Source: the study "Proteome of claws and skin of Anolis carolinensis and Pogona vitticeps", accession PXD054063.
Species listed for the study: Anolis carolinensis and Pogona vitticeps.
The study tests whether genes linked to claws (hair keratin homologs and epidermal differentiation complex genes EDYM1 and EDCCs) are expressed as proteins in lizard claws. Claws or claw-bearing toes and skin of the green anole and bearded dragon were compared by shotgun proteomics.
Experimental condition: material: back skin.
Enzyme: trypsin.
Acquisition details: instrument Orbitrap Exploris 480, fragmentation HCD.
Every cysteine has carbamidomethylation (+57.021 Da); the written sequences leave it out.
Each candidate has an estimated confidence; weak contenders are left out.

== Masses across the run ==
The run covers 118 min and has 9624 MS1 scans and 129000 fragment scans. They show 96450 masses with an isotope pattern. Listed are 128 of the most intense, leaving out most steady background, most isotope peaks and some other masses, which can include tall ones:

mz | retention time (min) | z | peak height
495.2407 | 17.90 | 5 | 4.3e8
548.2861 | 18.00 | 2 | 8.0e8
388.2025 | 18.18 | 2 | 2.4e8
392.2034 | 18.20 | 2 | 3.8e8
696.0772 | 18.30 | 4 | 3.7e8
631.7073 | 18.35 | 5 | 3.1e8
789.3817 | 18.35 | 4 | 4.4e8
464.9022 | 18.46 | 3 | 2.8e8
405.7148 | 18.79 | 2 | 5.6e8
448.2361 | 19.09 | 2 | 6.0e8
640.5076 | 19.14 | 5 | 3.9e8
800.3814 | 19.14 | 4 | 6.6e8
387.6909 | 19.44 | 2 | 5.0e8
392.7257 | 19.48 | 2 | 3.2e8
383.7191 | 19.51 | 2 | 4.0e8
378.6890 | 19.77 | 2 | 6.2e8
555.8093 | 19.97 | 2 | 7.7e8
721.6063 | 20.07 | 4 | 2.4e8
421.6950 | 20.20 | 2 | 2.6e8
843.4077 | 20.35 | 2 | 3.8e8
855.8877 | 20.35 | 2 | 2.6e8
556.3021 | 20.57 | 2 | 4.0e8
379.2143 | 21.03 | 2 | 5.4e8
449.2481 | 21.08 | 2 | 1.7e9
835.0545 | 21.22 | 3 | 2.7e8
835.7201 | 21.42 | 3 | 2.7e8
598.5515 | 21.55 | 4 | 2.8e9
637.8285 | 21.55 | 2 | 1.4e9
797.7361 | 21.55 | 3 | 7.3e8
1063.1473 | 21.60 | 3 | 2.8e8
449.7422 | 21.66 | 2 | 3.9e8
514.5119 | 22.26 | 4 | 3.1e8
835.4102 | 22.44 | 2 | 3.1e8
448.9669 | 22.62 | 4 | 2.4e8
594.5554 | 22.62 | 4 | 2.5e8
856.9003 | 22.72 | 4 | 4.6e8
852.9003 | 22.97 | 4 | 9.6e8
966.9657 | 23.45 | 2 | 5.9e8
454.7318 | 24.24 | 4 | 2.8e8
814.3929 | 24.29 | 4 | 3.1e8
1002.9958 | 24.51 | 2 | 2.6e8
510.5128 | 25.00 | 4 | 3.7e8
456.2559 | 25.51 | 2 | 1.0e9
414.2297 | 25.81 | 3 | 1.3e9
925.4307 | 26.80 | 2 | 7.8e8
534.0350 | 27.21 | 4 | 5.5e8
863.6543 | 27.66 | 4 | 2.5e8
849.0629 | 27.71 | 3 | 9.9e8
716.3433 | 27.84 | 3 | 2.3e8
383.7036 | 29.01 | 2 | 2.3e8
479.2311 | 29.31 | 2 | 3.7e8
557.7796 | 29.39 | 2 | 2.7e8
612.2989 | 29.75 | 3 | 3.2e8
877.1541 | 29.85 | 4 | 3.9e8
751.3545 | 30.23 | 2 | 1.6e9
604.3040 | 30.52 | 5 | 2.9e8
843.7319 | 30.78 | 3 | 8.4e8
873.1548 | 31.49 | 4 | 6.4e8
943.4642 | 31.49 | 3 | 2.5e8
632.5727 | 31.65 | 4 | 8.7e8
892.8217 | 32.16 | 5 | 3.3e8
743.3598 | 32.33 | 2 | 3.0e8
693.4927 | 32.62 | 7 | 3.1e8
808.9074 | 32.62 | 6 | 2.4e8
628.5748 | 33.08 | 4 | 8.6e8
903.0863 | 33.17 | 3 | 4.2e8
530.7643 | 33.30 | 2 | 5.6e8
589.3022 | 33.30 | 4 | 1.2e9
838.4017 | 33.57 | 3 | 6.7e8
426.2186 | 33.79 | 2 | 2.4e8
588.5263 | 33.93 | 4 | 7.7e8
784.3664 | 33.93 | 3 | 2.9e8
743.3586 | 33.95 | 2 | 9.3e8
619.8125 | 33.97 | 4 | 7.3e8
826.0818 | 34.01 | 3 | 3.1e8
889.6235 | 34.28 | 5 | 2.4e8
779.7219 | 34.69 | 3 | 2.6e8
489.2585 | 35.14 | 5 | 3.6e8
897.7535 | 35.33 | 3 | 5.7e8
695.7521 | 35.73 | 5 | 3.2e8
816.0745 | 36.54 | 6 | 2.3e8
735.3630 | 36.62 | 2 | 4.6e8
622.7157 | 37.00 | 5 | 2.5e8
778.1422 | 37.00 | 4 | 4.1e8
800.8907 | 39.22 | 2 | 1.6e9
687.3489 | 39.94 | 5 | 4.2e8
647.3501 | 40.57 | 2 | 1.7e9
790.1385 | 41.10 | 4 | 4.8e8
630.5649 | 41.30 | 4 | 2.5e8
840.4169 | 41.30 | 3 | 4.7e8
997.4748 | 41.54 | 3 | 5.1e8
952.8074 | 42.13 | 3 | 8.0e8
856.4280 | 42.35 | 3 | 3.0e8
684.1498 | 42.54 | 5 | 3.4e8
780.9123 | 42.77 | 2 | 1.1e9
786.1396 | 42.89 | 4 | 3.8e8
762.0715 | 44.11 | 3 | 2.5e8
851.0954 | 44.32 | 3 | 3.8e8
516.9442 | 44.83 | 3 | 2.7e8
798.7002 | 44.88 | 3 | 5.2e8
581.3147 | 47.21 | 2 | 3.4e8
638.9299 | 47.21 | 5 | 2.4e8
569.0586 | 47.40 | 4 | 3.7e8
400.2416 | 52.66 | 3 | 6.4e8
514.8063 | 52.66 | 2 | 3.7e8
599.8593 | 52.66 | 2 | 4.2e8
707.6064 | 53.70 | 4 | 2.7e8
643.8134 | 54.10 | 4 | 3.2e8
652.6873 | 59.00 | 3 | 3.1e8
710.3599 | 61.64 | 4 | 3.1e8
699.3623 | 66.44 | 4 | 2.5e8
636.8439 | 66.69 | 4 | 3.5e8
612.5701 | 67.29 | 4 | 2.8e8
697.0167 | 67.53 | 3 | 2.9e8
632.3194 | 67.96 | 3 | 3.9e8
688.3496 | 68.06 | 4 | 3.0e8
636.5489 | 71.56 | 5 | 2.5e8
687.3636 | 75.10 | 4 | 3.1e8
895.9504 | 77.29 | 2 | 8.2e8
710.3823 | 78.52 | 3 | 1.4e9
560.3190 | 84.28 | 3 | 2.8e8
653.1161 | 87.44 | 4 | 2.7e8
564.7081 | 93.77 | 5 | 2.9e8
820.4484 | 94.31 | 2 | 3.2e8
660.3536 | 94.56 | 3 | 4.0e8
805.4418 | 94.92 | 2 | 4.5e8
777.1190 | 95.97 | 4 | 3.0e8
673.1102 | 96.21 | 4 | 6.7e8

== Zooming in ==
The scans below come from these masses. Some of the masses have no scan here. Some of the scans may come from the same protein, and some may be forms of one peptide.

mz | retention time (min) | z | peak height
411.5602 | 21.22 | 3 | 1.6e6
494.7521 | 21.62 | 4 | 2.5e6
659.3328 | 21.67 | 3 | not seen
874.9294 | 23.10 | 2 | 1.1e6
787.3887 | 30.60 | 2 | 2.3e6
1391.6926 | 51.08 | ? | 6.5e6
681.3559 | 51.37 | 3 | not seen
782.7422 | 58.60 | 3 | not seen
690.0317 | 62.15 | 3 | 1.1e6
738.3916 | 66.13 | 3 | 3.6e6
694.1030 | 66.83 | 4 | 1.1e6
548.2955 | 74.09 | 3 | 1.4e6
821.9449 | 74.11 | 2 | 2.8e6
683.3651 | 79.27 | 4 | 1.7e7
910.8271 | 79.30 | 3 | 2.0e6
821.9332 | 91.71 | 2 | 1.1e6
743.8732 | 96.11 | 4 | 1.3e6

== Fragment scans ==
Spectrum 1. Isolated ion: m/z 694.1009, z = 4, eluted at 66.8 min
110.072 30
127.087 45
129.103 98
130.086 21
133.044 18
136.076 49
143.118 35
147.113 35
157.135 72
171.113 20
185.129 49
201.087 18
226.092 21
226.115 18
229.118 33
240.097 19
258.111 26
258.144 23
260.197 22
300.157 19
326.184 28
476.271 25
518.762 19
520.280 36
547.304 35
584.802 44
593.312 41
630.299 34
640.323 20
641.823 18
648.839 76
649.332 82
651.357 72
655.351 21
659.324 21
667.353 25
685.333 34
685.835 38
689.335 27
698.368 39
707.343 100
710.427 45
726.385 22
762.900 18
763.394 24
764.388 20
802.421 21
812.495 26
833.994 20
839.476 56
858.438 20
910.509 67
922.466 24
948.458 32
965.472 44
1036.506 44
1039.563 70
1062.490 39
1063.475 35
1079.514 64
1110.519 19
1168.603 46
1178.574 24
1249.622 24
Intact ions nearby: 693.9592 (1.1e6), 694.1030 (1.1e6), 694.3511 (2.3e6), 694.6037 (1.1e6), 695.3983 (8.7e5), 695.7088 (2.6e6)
Top candidate: LAQRLQEAEEQVEAVNSK(carb)CASLEK
Confidence in the match: 85%
From: Myosin-3 (LOC110075072, A0ABM5FM89)
Ions assigned: 129.103: y1-H2O, 130.086: y1-NH3, 133.044: Imm-C(cam), 143.118: int. AV-CO, 147.113: y1, 157.135: a2, 171.113: int. AV, 185.129: b2, 201.087: int. EA, 229.118: int. VE, 240.097: int. QE-H2O, 258.111: int. QE, 258.144: y2-H2O, 300.157: int. VEA, 476.271: y4, 520.280: b9 2+, 547.304: y5, 584.802: b10 2+, 640.323: b11-NH3 2+, 648.839: b11 2+, 689.335: y6-H2O, 698.368: b12 2+, 707.343: y6, 710.427: b6, 762.900: b13 2+, 839.476: b7, 910.509: b8, 948.458: b17 2+, 965.472: y8, 1039.563: b9, 1062.490: y9-NH3, 1079.514: y9, 1168.603: b10, 1178.574: y10, 1249.622: y11

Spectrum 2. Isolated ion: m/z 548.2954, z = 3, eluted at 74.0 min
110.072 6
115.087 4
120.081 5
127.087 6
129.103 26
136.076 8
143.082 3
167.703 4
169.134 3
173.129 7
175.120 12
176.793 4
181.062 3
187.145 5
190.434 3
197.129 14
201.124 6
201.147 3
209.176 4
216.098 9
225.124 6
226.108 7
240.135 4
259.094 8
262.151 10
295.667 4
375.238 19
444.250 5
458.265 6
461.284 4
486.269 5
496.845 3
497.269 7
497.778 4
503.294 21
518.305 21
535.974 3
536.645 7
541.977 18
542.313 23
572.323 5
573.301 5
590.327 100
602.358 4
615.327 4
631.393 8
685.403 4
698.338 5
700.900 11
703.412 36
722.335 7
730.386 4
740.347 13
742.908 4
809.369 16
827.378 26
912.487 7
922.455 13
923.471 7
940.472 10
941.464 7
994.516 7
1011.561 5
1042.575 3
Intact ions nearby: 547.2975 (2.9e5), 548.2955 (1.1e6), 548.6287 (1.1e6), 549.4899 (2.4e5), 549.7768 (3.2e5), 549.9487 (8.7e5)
Top candidate: (pyro)-QIEEKESIISQLSR
Confidence in the match: 99%
From: Myosin-3 (LOC110075072, A0ABM5FM89)
Ions assigned: 173.129: int. SI-CO, 175.120: y1, 197.129: a2, 201.124: int. SI, 216.098: int. SQ, 225.124: b2, 259.094: int. EE, 262.151: y2, 295.667: y5 2+, 375.238: y3, 458.265: int. KESI, 486.269: y4-NH3, 503.294: y4, 573.301: y5-NH3, 590.327: y5, 685.403: y6-H2O, 703.412: y6, 722.335: b6-H2O, 740.347: b6, 809.369: b7-H2O, 827.378: b7, 922.455: b8-H2O, 940.472: b8

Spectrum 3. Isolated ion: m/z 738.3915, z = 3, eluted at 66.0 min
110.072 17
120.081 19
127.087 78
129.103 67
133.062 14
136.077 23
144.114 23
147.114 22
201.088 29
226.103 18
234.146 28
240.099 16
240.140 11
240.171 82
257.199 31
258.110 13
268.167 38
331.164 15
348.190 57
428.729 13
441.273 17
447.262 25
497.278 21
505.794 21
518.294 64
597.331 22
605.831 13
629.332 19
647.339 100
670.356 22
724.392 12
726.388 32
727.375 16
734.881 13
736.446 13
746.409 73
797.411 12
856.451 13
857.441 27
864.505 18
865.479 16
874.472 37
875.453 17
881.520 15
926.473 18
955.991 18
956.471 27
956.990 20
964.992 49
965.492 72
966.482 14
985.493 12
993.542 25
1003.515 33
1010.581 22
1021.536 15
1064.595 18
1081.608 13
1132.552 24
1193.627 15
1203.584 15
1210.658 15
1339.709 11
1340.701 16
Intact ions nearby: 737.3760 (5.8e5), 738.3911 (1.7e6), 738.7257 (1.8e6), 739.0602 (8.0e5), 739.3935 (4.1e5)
Top candidate: K(carb)LAQRLQEAEEQVEAVNSK
Confidence in the match: 65%
Other possibilities: (carb)-KLAQRLQEAEEQVEAVNSK, probability 25%
Positional isomers that this scan does not fully resolve.
From: Myosin-3 (LOC110075072, A0ABM5FM89)
Ions assigned (top candidate): 129.103: y1-H2O, 144.114: a1, 147.114: y1, 201.088: int. EA, 234.146: y2, 240.099: int. QE-H2O, 257.199: a2, 258.110: int. QE, 268.167: b2-NH3, 331.164: y3-NH3, 348.190: y3, 428.729: y8-H2O 2+, 441.273: b7 2+, 447.262: y4, 497.278: b8-NH3 2+, 505.794: b8 2+, 518.294: y5, 605.831: b10 2+, 629.332: y6-H2O, 647.339: y6, 670.356: b11 2+, 736.446: b6-NH3, 746.409: y7, 856.451: y8-H2O, 857.441: y8-NH3, 864.505: b7-NH3, 874.472: y8, 875.453: b15-NH3 2+, 955.991: y17-H2O 2+, 956.471: y17-NH3 2+, 964.992: y17 2+, 965.492: y17 2+ isotope, 985.493: y9-H2O, 993.542: b8-NH3, 1003.515: y9, 1010.581: b8, 1021.536: y18 2+, 1064.595: b9-NH3, 1081.608: b9, 1132.552: y10, 1193.627: b10-NH3, 1203.584: y11, 1210.658: b10, 1339.709: b11, 1340.701: b11 isotope

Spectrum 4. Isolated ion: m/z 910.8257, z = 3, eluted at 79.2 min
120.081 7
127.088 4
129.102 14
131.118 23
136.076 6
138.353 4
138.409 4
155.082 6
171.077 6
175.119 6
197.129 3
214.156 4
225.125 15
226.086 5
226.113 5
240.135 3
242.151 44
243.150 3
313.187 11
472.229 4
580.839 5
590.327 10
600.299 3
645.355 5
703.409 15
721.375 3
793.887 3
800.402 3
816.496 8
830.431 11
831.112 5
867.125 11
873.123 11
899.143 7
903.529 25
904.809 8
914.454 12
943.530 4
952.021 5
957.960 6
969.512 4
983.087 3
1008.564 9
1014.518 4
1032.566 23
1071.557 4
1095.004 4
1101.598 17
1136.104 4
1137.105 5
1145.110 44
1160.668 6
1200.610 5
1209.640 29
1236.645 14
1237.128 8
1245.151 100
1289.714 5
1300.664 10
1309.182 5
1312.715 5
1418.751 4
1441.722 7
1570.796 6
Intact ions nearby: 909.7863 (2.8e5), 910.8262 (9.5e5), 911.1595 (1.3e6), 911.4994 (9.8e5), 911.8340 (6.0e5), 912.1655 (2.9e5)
Against scan 2, the neutral mass is about 1087.59 Da heavier. Shared peaks include scan 2's y1, y5 and y6.
Top candidate: LQAESGELSRQIEEKESIISQLSR
Confidence in the match: 90%
From: Myosin-3 (LOC110075072, A0ABM5FM89)
Ions assigned: 175.119: y1, 214.156: a2, 225.125: b2-NH3, 242.151: b2, 243.150: y4-H2O 2+, 313.187: b3, 580.839: y10 2+, 590.327: y5, 600.299: b11 2+, 645.355: y11 2+, 703.409: y6, 721.375: b13 2+, 816.496: y7, 830.431: y22 3+, 873.123: y23 3+, 903.529: y8, 904.809: precursor-H2O 3+, 914.454: b16 2+, 952.021: y16 2+, 957.960: b17 2+, 1008.564: y17 2+, 1014.518: b18 2+, 1032.566: y9, 1071.557: b10, 1101.598: y19 2+, 1136.104: y20-H2O 2+, 1145.110: y20 2+, 1160.668: y10, 1200.610: y21-H2O 2+, 1209.640: y21 2+, 1236.645: y22-NH3 2+, 1245.151: y22 2+, 1289.714: y11, 1300.664: y23-NH3 2+, 1309.182: y23 2+, 1418.751: y12, 1441.722: b13, 1570.796: b14

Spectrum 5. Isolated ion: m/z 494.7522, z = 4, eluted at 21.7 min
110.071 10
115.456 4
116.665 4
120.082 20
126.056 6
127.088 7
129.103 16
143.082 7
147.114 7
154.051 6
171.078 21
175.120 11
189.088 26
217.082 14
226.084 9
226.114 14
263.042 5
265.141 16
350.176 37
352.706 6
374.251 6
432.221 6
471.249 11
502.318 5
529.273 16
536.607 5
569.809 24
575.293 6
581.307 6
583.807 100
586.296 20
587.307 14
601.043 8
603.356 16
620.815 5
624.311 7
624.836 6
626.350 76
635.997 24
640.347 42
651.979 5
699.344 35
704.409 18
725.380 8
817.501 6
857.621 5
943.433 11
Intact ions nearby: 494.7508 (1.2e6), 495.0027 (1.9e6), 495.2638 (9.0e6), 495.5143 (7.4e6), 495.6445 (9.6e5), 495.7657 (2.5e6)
Top candidate: SEENQRSVNDLTTQKAR
Confidence in the match: 90%
From: Myosin-3 (LOC110075072, A0ABM5FM89)
Ions assigned: 175.120: y1, 189.088: a2, 217.082: b2, 352.706: y6 2+, 374.251: y3, 502.318: y4, 587.307: y15 3+, 603.356: y5, 704.409: y6, 817.501: y7

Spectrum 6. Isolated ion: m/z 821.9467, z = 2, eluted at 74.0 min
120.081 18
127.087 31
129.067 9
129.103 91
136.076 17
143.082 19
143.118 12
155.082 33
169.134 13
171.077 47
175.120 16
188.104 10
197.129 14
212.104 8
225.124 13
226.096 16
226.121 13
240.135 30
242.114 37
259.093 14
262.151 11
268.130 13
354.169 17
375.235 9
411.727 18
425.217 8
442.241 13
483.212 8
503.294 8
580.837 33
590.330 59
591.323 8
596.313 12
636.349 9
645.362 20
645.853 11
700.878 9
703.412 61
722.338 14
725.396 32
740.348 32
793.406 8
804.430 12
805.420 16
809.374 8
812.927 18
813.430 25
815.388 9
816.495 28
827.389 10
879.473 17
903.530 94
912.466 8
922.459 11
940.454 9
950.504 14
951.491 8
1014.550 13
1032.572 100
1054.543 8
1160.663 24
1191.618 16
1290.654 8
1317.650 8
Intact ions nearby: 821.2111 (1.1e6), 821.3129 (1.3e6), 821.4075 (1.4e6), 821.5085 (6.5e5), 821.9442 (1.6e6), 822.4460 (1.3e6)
Same neutral mass as scan 2, in a different charge state and at about the same time. Recurring here: that scan's b7, b8, y1, y2, y3, y4, y5 and y6.
Top candidate: (pyro)-QIEEKESIISQLSR
Confidence in the match: 90%
From: Myosin-3 (LOC110075072, A0ABM5FM89)
Ions assigned: 175.120: y1, 197.129: a2, 225.124: b2, 259.093: int. EE, 262.151: y2, 354.169: b3, 375.235: y3, 483.212: b4, 503.294: y4, 580.837: y10 2+, 590.330: y5, 636.349: y11-H2O 2+, 645.362: y11 2+, 700.878: y12-H2O 2+, 703.412: y6, 722.338: b6-H2O, 740.348: b6, 809.374: b7-H2O, 812.927: precursor-H2O 2+, 813.430: precursor-NH3 2+, 816.495: y7, 827.389: b7, 903.530: y8, 912.466: a8, 922.459: b8-H2O, 940.454: b8, 1014.550: y9-H2O, 1032.572: y9, 1160.663: y10

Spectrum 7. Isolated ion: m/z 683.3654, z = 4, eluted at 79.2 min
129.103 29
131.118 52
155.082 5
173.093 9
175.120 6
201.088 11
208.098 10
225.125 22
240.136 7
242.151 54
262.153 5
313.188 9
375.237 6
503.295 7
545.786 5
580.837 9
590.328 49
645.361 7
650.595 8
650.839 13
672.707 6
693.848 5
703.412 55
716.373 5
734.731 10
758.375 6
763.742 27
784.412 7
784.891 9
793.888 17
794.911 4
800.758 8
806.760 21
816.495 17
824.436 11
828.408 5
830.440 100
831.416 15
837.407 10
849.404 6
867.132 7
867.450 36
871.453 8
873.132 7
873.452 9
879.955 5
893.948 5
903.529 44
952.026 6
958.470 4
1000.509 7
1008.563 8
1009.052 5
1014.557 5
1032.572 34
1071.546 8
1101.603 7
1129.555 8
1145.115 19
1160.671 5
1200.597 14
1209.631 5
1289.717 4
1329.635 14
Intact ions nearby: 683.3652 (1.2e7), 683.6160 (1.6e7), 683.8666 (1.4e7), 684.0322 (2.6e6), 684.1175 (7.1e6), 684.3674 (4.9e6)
Same neutral mass as scan 4, at another charge and at about the same time. The peaks in common include scan 4's y10 2+, y11, y11 2+, y16 2+, y17 2+, y19 2+, y20 2+ and y21 2+.
Top candidate: LQAESGELSRQIEEKESIISQLSR
Confidence in the match: 99%
From: Myosin-3 (LOC110075072, A0ABM5FM89)
Ions assigned: 173.093: int. AE-CO, 175.120: y1, 201.088: int. AE, 225.125: b2-NH3, 242.151: b2, 262.153: y2, 313.188: b3, 375.237: y3, 503.295: y4, 580.837: y10 2+, 590.328: y5, 645.361: y11 2+, 672.707: y17 3+, 703.412: y6, 734.731: y19 3+, 763.742: y20 3+, 806.760: y21 3+, 816.495: y7, 828.408: b8, 903.529: y8, 952.026: y16 2+, 1008.563: y17 2+, 1014.557: y9-H2O, 1032.572: y9, 1071.546: b10, 1101.603: y19 2+, 1145.115: y20 2+, 1160.671: y10, 1209.631: y21 2+, 1289.717: y11

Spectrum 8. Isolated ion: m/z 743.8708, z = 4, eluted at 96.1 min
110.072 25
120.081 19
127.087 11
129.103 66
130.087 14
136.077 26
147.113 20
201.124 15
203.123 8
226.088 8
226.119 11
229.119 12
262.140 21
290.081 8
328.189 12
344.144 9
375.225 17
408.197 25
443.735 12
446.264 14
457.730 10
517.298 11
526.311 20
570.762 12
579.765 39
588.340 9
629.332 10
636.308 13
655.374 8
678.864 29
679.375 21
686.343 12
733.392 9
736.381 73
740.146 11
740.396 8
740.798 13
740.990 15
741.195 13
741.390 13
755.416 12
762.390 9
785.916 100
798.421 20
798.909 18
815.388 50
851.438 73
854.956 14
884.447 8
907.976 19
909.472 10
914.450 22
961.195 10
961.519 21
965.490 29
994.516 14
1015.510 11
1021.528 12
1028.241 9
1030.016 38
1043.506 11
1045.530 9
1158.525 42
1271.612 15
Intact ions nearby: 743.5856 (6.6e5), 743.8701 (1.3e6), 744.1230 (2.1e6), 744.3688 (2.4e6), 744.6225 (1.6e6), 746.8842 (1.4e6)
Top candidate: QRLQCEVEDLMVDVERANAQAAALDK
Confidence in the match: 99%
From: Myosin-3 (LOC110075072, A0ABM5FM89)
Ions assigned: 129.103: y1-H2O, 130.087: y1-NH3, 147.113: y1, 201.124: int. EV-CO, 229.119: int. EV, 262.140: y2, 290.081: int. CE, 344.144: int. VED, 375.225: y3, 408.197: b6 2+, 446.264: y4, 457.730: b7 2+, 517.298: y5, 526.311: b4, 570.762: b9-H2O 2+, 579.765: b9 2+, 588.340: y6, 629.332: y12 2+, 636.308: b10 2+, 678.864: y13 2+, 686.343: b5, 736.381: y14 2+, 785.916: y15 2+, 815.388: b6, 851.438: y16 2+, 884.447: y9-NH3, 907.976: y17 2+, 914.450: b7, 965.490: y18 2+, 1030.016: y19 2+, 1043.506: b8, 1158.525: b9, 1271.612: b10

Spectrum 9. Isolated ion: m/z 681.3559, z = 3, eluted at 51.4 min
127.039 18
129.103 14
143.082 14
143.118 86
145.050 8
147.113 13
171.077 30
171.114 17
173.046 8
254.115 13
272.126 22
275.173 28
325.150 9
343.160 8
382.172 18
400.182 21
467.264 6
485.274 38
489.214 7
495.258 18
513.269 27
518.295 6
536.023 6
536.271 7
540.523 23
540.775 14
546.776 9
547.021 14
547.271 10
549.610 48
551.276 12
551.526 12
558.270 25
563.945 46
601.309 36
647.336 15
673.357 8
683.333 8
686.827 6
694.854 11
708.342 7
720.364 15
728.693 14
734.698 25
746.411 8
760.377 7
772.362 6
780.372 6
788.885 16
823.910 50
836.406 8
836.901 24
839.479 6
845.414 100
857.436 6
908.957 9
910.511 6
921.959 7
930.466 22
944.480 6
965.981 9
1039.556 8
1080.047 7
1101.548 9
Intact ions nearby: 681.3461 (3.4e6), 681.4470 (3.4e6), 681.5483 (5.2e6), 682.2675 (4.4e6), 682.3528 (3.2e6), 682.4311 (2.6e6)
Relative to scan 1, this peptide measures about 731.33 Da lighter. Recurring here: that scan's b7, b8, b9 and y1. Moved by the same mass: that scan's y11 to 518.295 (y5 here).
Top candidate: LAQRLQEAEEQVEAVNSK
Confidence in the match: 90%
From: Myosin-3 (LOC110075072, A0ABM5FM89)
Ions assigned: 129.103: y1-H2O, 147.113: y1, 518.295: y5, 558.270: y10-NH3 2+, 647.336: y6, 746.411: y7, 839.479: b7, 857.436: y8-NH3, 910.511: b8, 1039.556: b9

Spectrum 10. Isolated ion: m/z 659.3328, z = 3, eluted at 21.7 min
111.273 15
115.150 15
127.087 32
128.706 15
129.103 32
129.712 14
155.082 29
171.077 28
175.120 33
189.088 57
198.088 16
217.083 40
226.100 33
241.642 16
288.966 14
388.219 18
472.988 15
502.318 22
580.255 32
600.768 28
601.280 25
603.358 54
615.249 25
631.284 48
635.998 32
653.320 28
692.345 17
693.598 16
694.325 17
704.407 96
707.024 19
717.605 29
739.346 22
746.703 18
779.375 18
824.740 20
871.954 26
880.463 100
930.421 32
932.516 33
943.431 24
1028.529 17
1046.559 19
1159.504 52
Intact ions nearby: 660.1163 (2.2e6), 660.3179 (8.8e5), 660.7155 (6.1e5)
Same neutral mass as scan 5, at another charge and at about the same time. Recurring here: that scan's b2, y1, y4, y5 and y6.
Top candidate: SEENQRSVNDLTTQKAR
Confidence in the match: 99%
From: Myosin-3 (LOC110075072, A0ABM5FM89)
Ions assigned: 175.120: y1, 189.088: a2, 217.083: b2, 502.318: y4, 580.255: b10 2+, 603.358: y5, 653.320: precursor-H2O 3+, 704.407: y6, 871.954: y15-NH3 2+, 880.463: y15 2+, 930.421: b8, 932.516: y8, 1046.559: y9, 1159.504: b10

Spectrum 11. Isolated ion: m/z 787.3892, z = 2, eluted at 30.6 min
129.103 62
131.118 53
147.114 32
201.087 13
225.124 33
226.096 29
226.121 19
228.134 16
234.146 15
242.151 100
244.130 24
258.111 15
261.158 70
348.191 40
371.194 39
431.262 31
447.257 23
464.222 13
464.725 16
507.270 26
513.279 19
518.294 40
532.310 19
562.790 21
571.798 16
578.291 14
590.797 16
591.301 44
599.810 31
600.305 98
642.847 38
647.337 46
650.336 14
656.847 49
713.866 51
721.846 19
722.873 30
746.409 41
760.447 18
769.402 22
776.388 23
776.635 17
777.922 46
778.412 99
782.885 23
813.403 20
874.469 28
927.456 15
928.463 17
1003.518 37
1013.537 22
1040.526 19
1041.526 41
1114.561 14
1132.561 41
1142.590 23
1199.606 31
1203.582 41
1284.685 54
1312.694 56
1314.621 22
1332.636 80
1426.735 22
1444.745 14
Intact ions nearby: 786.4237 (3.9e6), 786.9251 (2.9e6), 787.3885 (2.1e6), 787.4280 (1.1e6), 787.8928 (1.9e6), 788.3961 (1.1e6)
Against scan 9, this peptide measures about 468.28 Da lighter. Shared peaks include that scan's y1, y5, y6 and y7. Shifted by that mass: scan 9's b7 to 371.194 (b3 here).
Top candidate: LQEAEEQVEAVNSK
Confidence in the match: 99%
From: Myosin-3 (LOC110075072, A0ABM5FM89)
Ions assigned: 129.103: y1-H2O, 147.114: y1, 225.124: b2-NH3, 234.146: y2, 242.151: b2, 348.191: y3, 371.194: b3, 447.257: y4, 518.294: y5, 647.337: y6, 721.846: y13-H2O 2+, 746.409: y7, 874.469: y8, 927.456: b8, 928.463: b8 isotope, 1003.518: y9, 1114.561: y10-H2O, 1132.561: y10, 1203.582: y11, 1314.621: y12-H2O, 1332.636: y12
Likely co-fragmented peptide: LNERHYGGLTGLNK (2+, m/z 786.42): 228.134: b2, 261.158: y2, 431.262: y4, 513.279: b4, 532.310: y5, 650.336: b5, 813.403: b6, 1040.526: b9

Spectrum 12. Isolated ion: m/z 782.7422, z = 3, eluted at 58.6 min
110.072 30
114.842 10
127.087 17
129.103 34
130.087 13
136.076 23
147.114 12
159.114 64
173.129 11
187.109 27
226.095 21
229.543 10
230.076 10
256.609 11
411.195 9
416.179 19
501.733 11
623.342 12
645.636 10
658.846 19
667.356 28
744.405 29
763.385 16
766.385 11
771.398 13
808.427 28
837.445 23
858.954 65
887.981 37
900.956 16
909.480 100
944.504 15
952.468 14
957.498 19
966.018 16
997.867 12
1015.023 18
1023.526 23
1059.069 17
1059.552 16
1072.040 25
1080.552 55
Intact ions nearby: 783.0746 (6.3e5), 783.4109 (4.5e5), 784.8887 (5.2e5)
Top candidate: SVNDLTTQK(carb)ARLQAESGELSR
Confidence in the match: 40%
From: Myosin-3 (LOC110075072, A0ABM5FM89), if the peptide is right
Ions assigned: 159.114: a2, 187.109: b2, 230.076: int. ND, 416.179: b4, 623.342: y11 2+, 658.846: y12 2+, 744.405: y13 2+, 808.427: y14 2+, 858.954: y15 2+, 900.956: y16-NH3 2+, 909.480: y16 2+, 957.498: y17-NH3 2+, 966.018: y17 2+, 1015.023: y18-NH3 2+, 1023.526: y18 2+, 1072.040: y19-NH3 2+, 1080.552: y19 2+

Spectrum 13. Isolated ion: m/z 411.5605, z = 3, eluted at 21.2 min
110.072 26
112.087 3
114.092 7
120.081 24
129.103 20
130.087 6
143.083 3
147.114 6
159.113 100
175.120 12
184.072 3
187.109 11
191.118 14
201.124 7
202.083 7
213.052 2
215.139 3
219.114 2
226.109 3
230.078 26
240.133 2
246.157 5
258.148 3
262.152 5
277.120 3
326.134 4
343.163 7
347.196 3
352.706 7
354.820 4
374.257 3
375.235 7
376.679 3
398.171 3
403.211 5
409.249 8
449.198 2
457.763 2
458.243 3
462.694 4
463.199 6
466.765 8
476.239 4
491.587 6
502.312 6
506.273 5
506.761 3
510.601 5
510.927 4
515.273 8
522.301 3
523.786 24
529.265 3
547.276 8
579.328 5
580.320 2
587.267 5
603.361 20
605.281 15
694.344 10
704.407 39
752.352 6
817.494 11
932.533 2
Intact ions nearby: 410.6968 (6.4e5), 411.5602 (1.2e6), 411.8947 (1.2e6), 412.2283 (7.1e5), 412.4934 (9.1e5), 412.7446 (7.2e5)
Relative to scan 10, the neutral mass is about 743.32 Da lighter. The peaks in common include scan 10's y1, y4, y5 and y6. Moved by the same mass: scan 10's b8 to 187.109 (b2 here).
Top candidate: SVNDLTTQKAR
Confidence in the match: 99%
From: Myosin-3 (LOC110075072, A0ABM5FM89)
Ions assigned: 112.087: Imm-R-NH3, 159.113: a2, 175.120: y1, 187.109: b2, 202.083: int. ND-CO, 215.139: int. LT, 230.078: int. ND, 246.157: y2, 343.163: int. NDL, 352.706: y6 2+, 374.257: y3, 398.171: b4-H2O, 409.249: y7 2+, 457.763: y8-H2O 2+, 466.765: y8 2+, 502.312: y4, 515.273: y9-NH3 2+, 523.786: y9 2+, 529.265: b5, 603.361: y5, 704.407: y6, 817.494: y7

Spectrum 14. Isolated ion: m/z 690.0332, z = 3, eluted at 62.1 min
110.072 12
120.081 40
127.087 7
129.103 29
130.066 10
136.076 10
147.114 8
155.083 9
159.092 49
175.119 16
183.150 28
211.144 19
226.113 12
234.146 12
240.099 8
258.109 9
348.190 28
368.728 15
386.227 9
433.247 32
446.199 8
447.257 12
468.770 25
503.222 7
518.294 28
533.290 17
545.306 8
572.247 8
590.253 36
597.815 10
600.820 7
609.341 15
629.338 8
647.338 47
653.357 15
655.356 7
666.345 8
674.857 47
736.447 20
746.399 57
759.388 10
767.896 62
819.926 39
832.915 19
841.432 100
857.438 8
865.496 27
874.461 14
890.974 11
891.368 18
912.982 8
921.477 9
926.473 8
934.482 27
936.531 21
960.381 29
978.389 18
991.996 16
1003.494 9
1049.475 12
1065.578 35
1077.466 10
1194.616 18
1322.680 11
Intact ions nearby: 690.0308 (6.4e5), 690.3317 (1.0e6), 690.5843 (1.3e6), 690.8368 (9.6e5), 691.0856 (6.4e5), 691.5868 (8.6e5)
Compared with scan 9, this peptide measures about 26.03 Da heavier. Shared peaks include that scan's y1, y5, y6 and y7. Moved by the same mass: scan 9's b7 to 865.496, b8 to 936.531, b9 to 1065.578.
Top candidate: (+26)-LAQRLQEAEEQVEAVNSK
Confidence in the match: 55%
From: Myosin-3 (LOC110075072, A0ABM5FM89), if the peptide is right
Ions assigned: 129.103: y1-H2O, 147.114: y1, 183.150: a2, 211.144: b2, 234.146: y2, 348.190: y3, 368.728: b6 2+, 433.247: b7 2+, 447.257: y4, 468.770: b8 2+, 518.294: y5, 533.290: b9 2+, 597.815: b10 2+, 647.338: y6, 736.447: b6, 746.399: y7, 857.438: y8-NH3, 865.496: b7, 874.461: y8, 936.531: b8, 1003.494: y9, 1065.578: b9, 1194.616: b10, 1322.680: b11

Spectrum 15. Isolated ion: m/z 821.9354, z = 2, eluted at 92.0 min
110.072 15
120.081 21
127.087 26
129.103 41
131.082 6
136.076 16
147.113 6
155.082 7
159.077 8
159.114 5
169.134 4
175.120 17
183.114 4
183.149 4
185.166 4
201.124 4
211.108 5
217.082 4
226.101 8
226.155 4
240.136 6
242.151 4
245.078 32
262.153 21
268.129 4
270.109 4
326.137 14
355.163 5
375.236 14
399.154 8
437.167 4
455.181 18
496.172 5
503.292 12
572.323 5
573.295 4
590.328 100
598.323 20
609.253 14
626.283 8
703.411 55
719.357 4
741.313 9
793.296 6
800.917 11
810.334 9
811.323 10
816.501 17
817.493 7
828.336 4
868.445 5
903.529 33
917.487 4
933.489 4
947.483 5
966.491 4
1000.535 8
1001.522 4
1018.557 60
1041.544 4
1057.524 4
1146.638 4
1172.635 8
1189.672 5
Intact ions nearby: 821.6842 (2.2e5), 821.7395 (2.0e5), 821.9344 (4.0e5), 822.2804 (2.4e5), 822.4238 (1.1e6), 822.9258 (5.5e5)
Same neutral mass as scan 2, in a different charge state, but 18 min later. Recurring here: scan 2's y1, y2, y3, y4, y5 and y6.
Top candidate: (pyro)-QIEEKESIISQLSR
Confidence in the match: 99%
From: Myosin-3 (LOC110075072, A0ABM5FM89)
Ions assigned: 175.120: y1, 262.153: y2, 375.236: y3, 503.292: y4, 572.323: y5-H2O, 573.295: y5-NH3, 590.328: y5, 703.411: y6, 816.501: y7, 903.529: y8

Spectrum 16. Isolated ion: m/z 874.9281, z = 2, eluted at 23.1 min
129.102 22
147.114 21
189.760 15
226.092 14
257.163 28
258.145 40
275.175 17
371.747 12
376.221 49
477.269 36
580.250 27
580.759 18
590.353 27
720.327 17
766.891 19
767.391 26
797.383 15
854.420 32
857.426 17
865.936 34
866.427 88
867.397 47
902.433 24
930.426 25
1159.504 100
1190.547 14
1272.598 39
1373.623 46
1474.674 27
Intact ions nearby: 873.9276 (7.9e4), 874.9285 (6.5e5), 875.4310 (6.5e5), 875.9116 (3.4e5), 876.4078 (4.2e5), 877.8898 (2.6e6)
Compared with scan 10, this peptide measures about 227.13 Da lighter. The peaks in common include that scan's b8, b10 and b10 2+. Shifted by that mass, divided by the ion's charge: scan 10's y4 to 275.175 (y2 here), y5 to 376.221 (y3 here), y6 to 477.269 (y4 here), y15 2+ to 766.891 (y13 2+ here).
Top candidate: SEENQRSVNDLTTQK
Confidence in the match: 99%
From: Myosin-3 (LOC110075072, A0ABM5FM89)
Ions assigned: 129.102: y1-H2O, 147.114: y1, 257.163: y2-H2O, 258.145: y2-NH3, 275.175: y2, 376.221: y3, 477.269: y4, 580.250: b10 2+, 590.353: y5, 766.891: y13 2+, 767.391: y13 2+ isotope, 866.427: precursor-NH3 2+, 902.433: a8, 930.426: b8, 1159.504: b10, 1272.598: b11, 1373.623: b12, 1474.674: b13

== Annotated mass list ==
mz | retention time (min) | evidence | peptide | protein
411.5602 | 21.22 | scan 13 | SVNDLTTQKAR | Myosin-3 (A0ABM5FM89)
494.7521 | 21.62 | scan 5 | SEENQRSVNDLTTQKAR | Myosin-3 (A0ABM5FM89)
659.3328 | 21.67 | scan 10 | SEENQRSVNDLTTQKAR | Myosin-3 (A0ABM5FM89)
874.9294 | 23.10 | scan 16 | SEENQRSVNDLTTQK | Myosin-3 (A0ABM5FM89)
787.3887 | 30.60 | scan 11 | LQEAEEQVEAVNSK | Myosin-3 (A0ABM5FM89)
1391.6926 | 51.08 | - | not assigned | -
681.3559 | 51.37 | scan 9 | LAQRLQEAEEQVEAVNSK | Myosin-3 (A0ABM5FM89)
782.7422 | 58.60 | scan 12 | SVNDLTTQK(carb)ARLQAESGELSR (only a guess) | Myosin-3 (A0ABM5FM89), if the peptide is right
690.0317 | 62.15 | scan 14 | (+26)-LAQRLQEAEEQVEAVNSK (uncertain) | Myosin-3 (A0ABM5FM89), if the peptide is right
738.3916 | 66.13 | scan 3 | K(carb)LAQRLQEAEEQVEAVNSK (site uncertain) | Myosin-3 (A0ABM5FM89)
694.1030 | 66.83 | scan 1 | LAQRLQEAEEQVEAVNSK(carb)CASLEK | Myosin-3 (A0ABM5FM89)
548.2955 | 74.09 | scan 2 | (pyro)-QIEEKESIISQLSR | Myosin-3 (A0ABM5FM89)
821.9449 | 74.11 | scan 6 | (pyro)-QIEEKESIISQLSR | Myosin-3 (A0ABM5FM89)
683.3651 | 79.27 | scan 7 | LQAESGELSRQIEEKESIISQLSR | Myosin-3 (A0ABM5FM89)
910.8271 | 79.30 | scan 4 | LQAESGELSRQIEEKESIISQLSR | Myosin-3 (A0ABM5FM89)
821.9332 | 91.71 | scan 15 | (pyro)-QIEEKESIISQLSR | Myosin-3 (A0ABM5FM89)
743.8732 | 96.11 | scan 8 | QRLQCEVEDLMVDVERANAQAAALDK | Myosin-3 (A0ABM5FM89)

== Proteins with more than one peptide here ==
- Scans 1, 2, 3, 4, 5, 6, 7, 8, 9, 10, 11, 13, 15 and 16: 10 peptides of Myosin-3 (LOC110075072, A0ABM5FM89). These scans cover residues 1302-1342, 1431-1455 and 1458-1483 of its 1977 residues. Scans 12 and 14 may belong here too.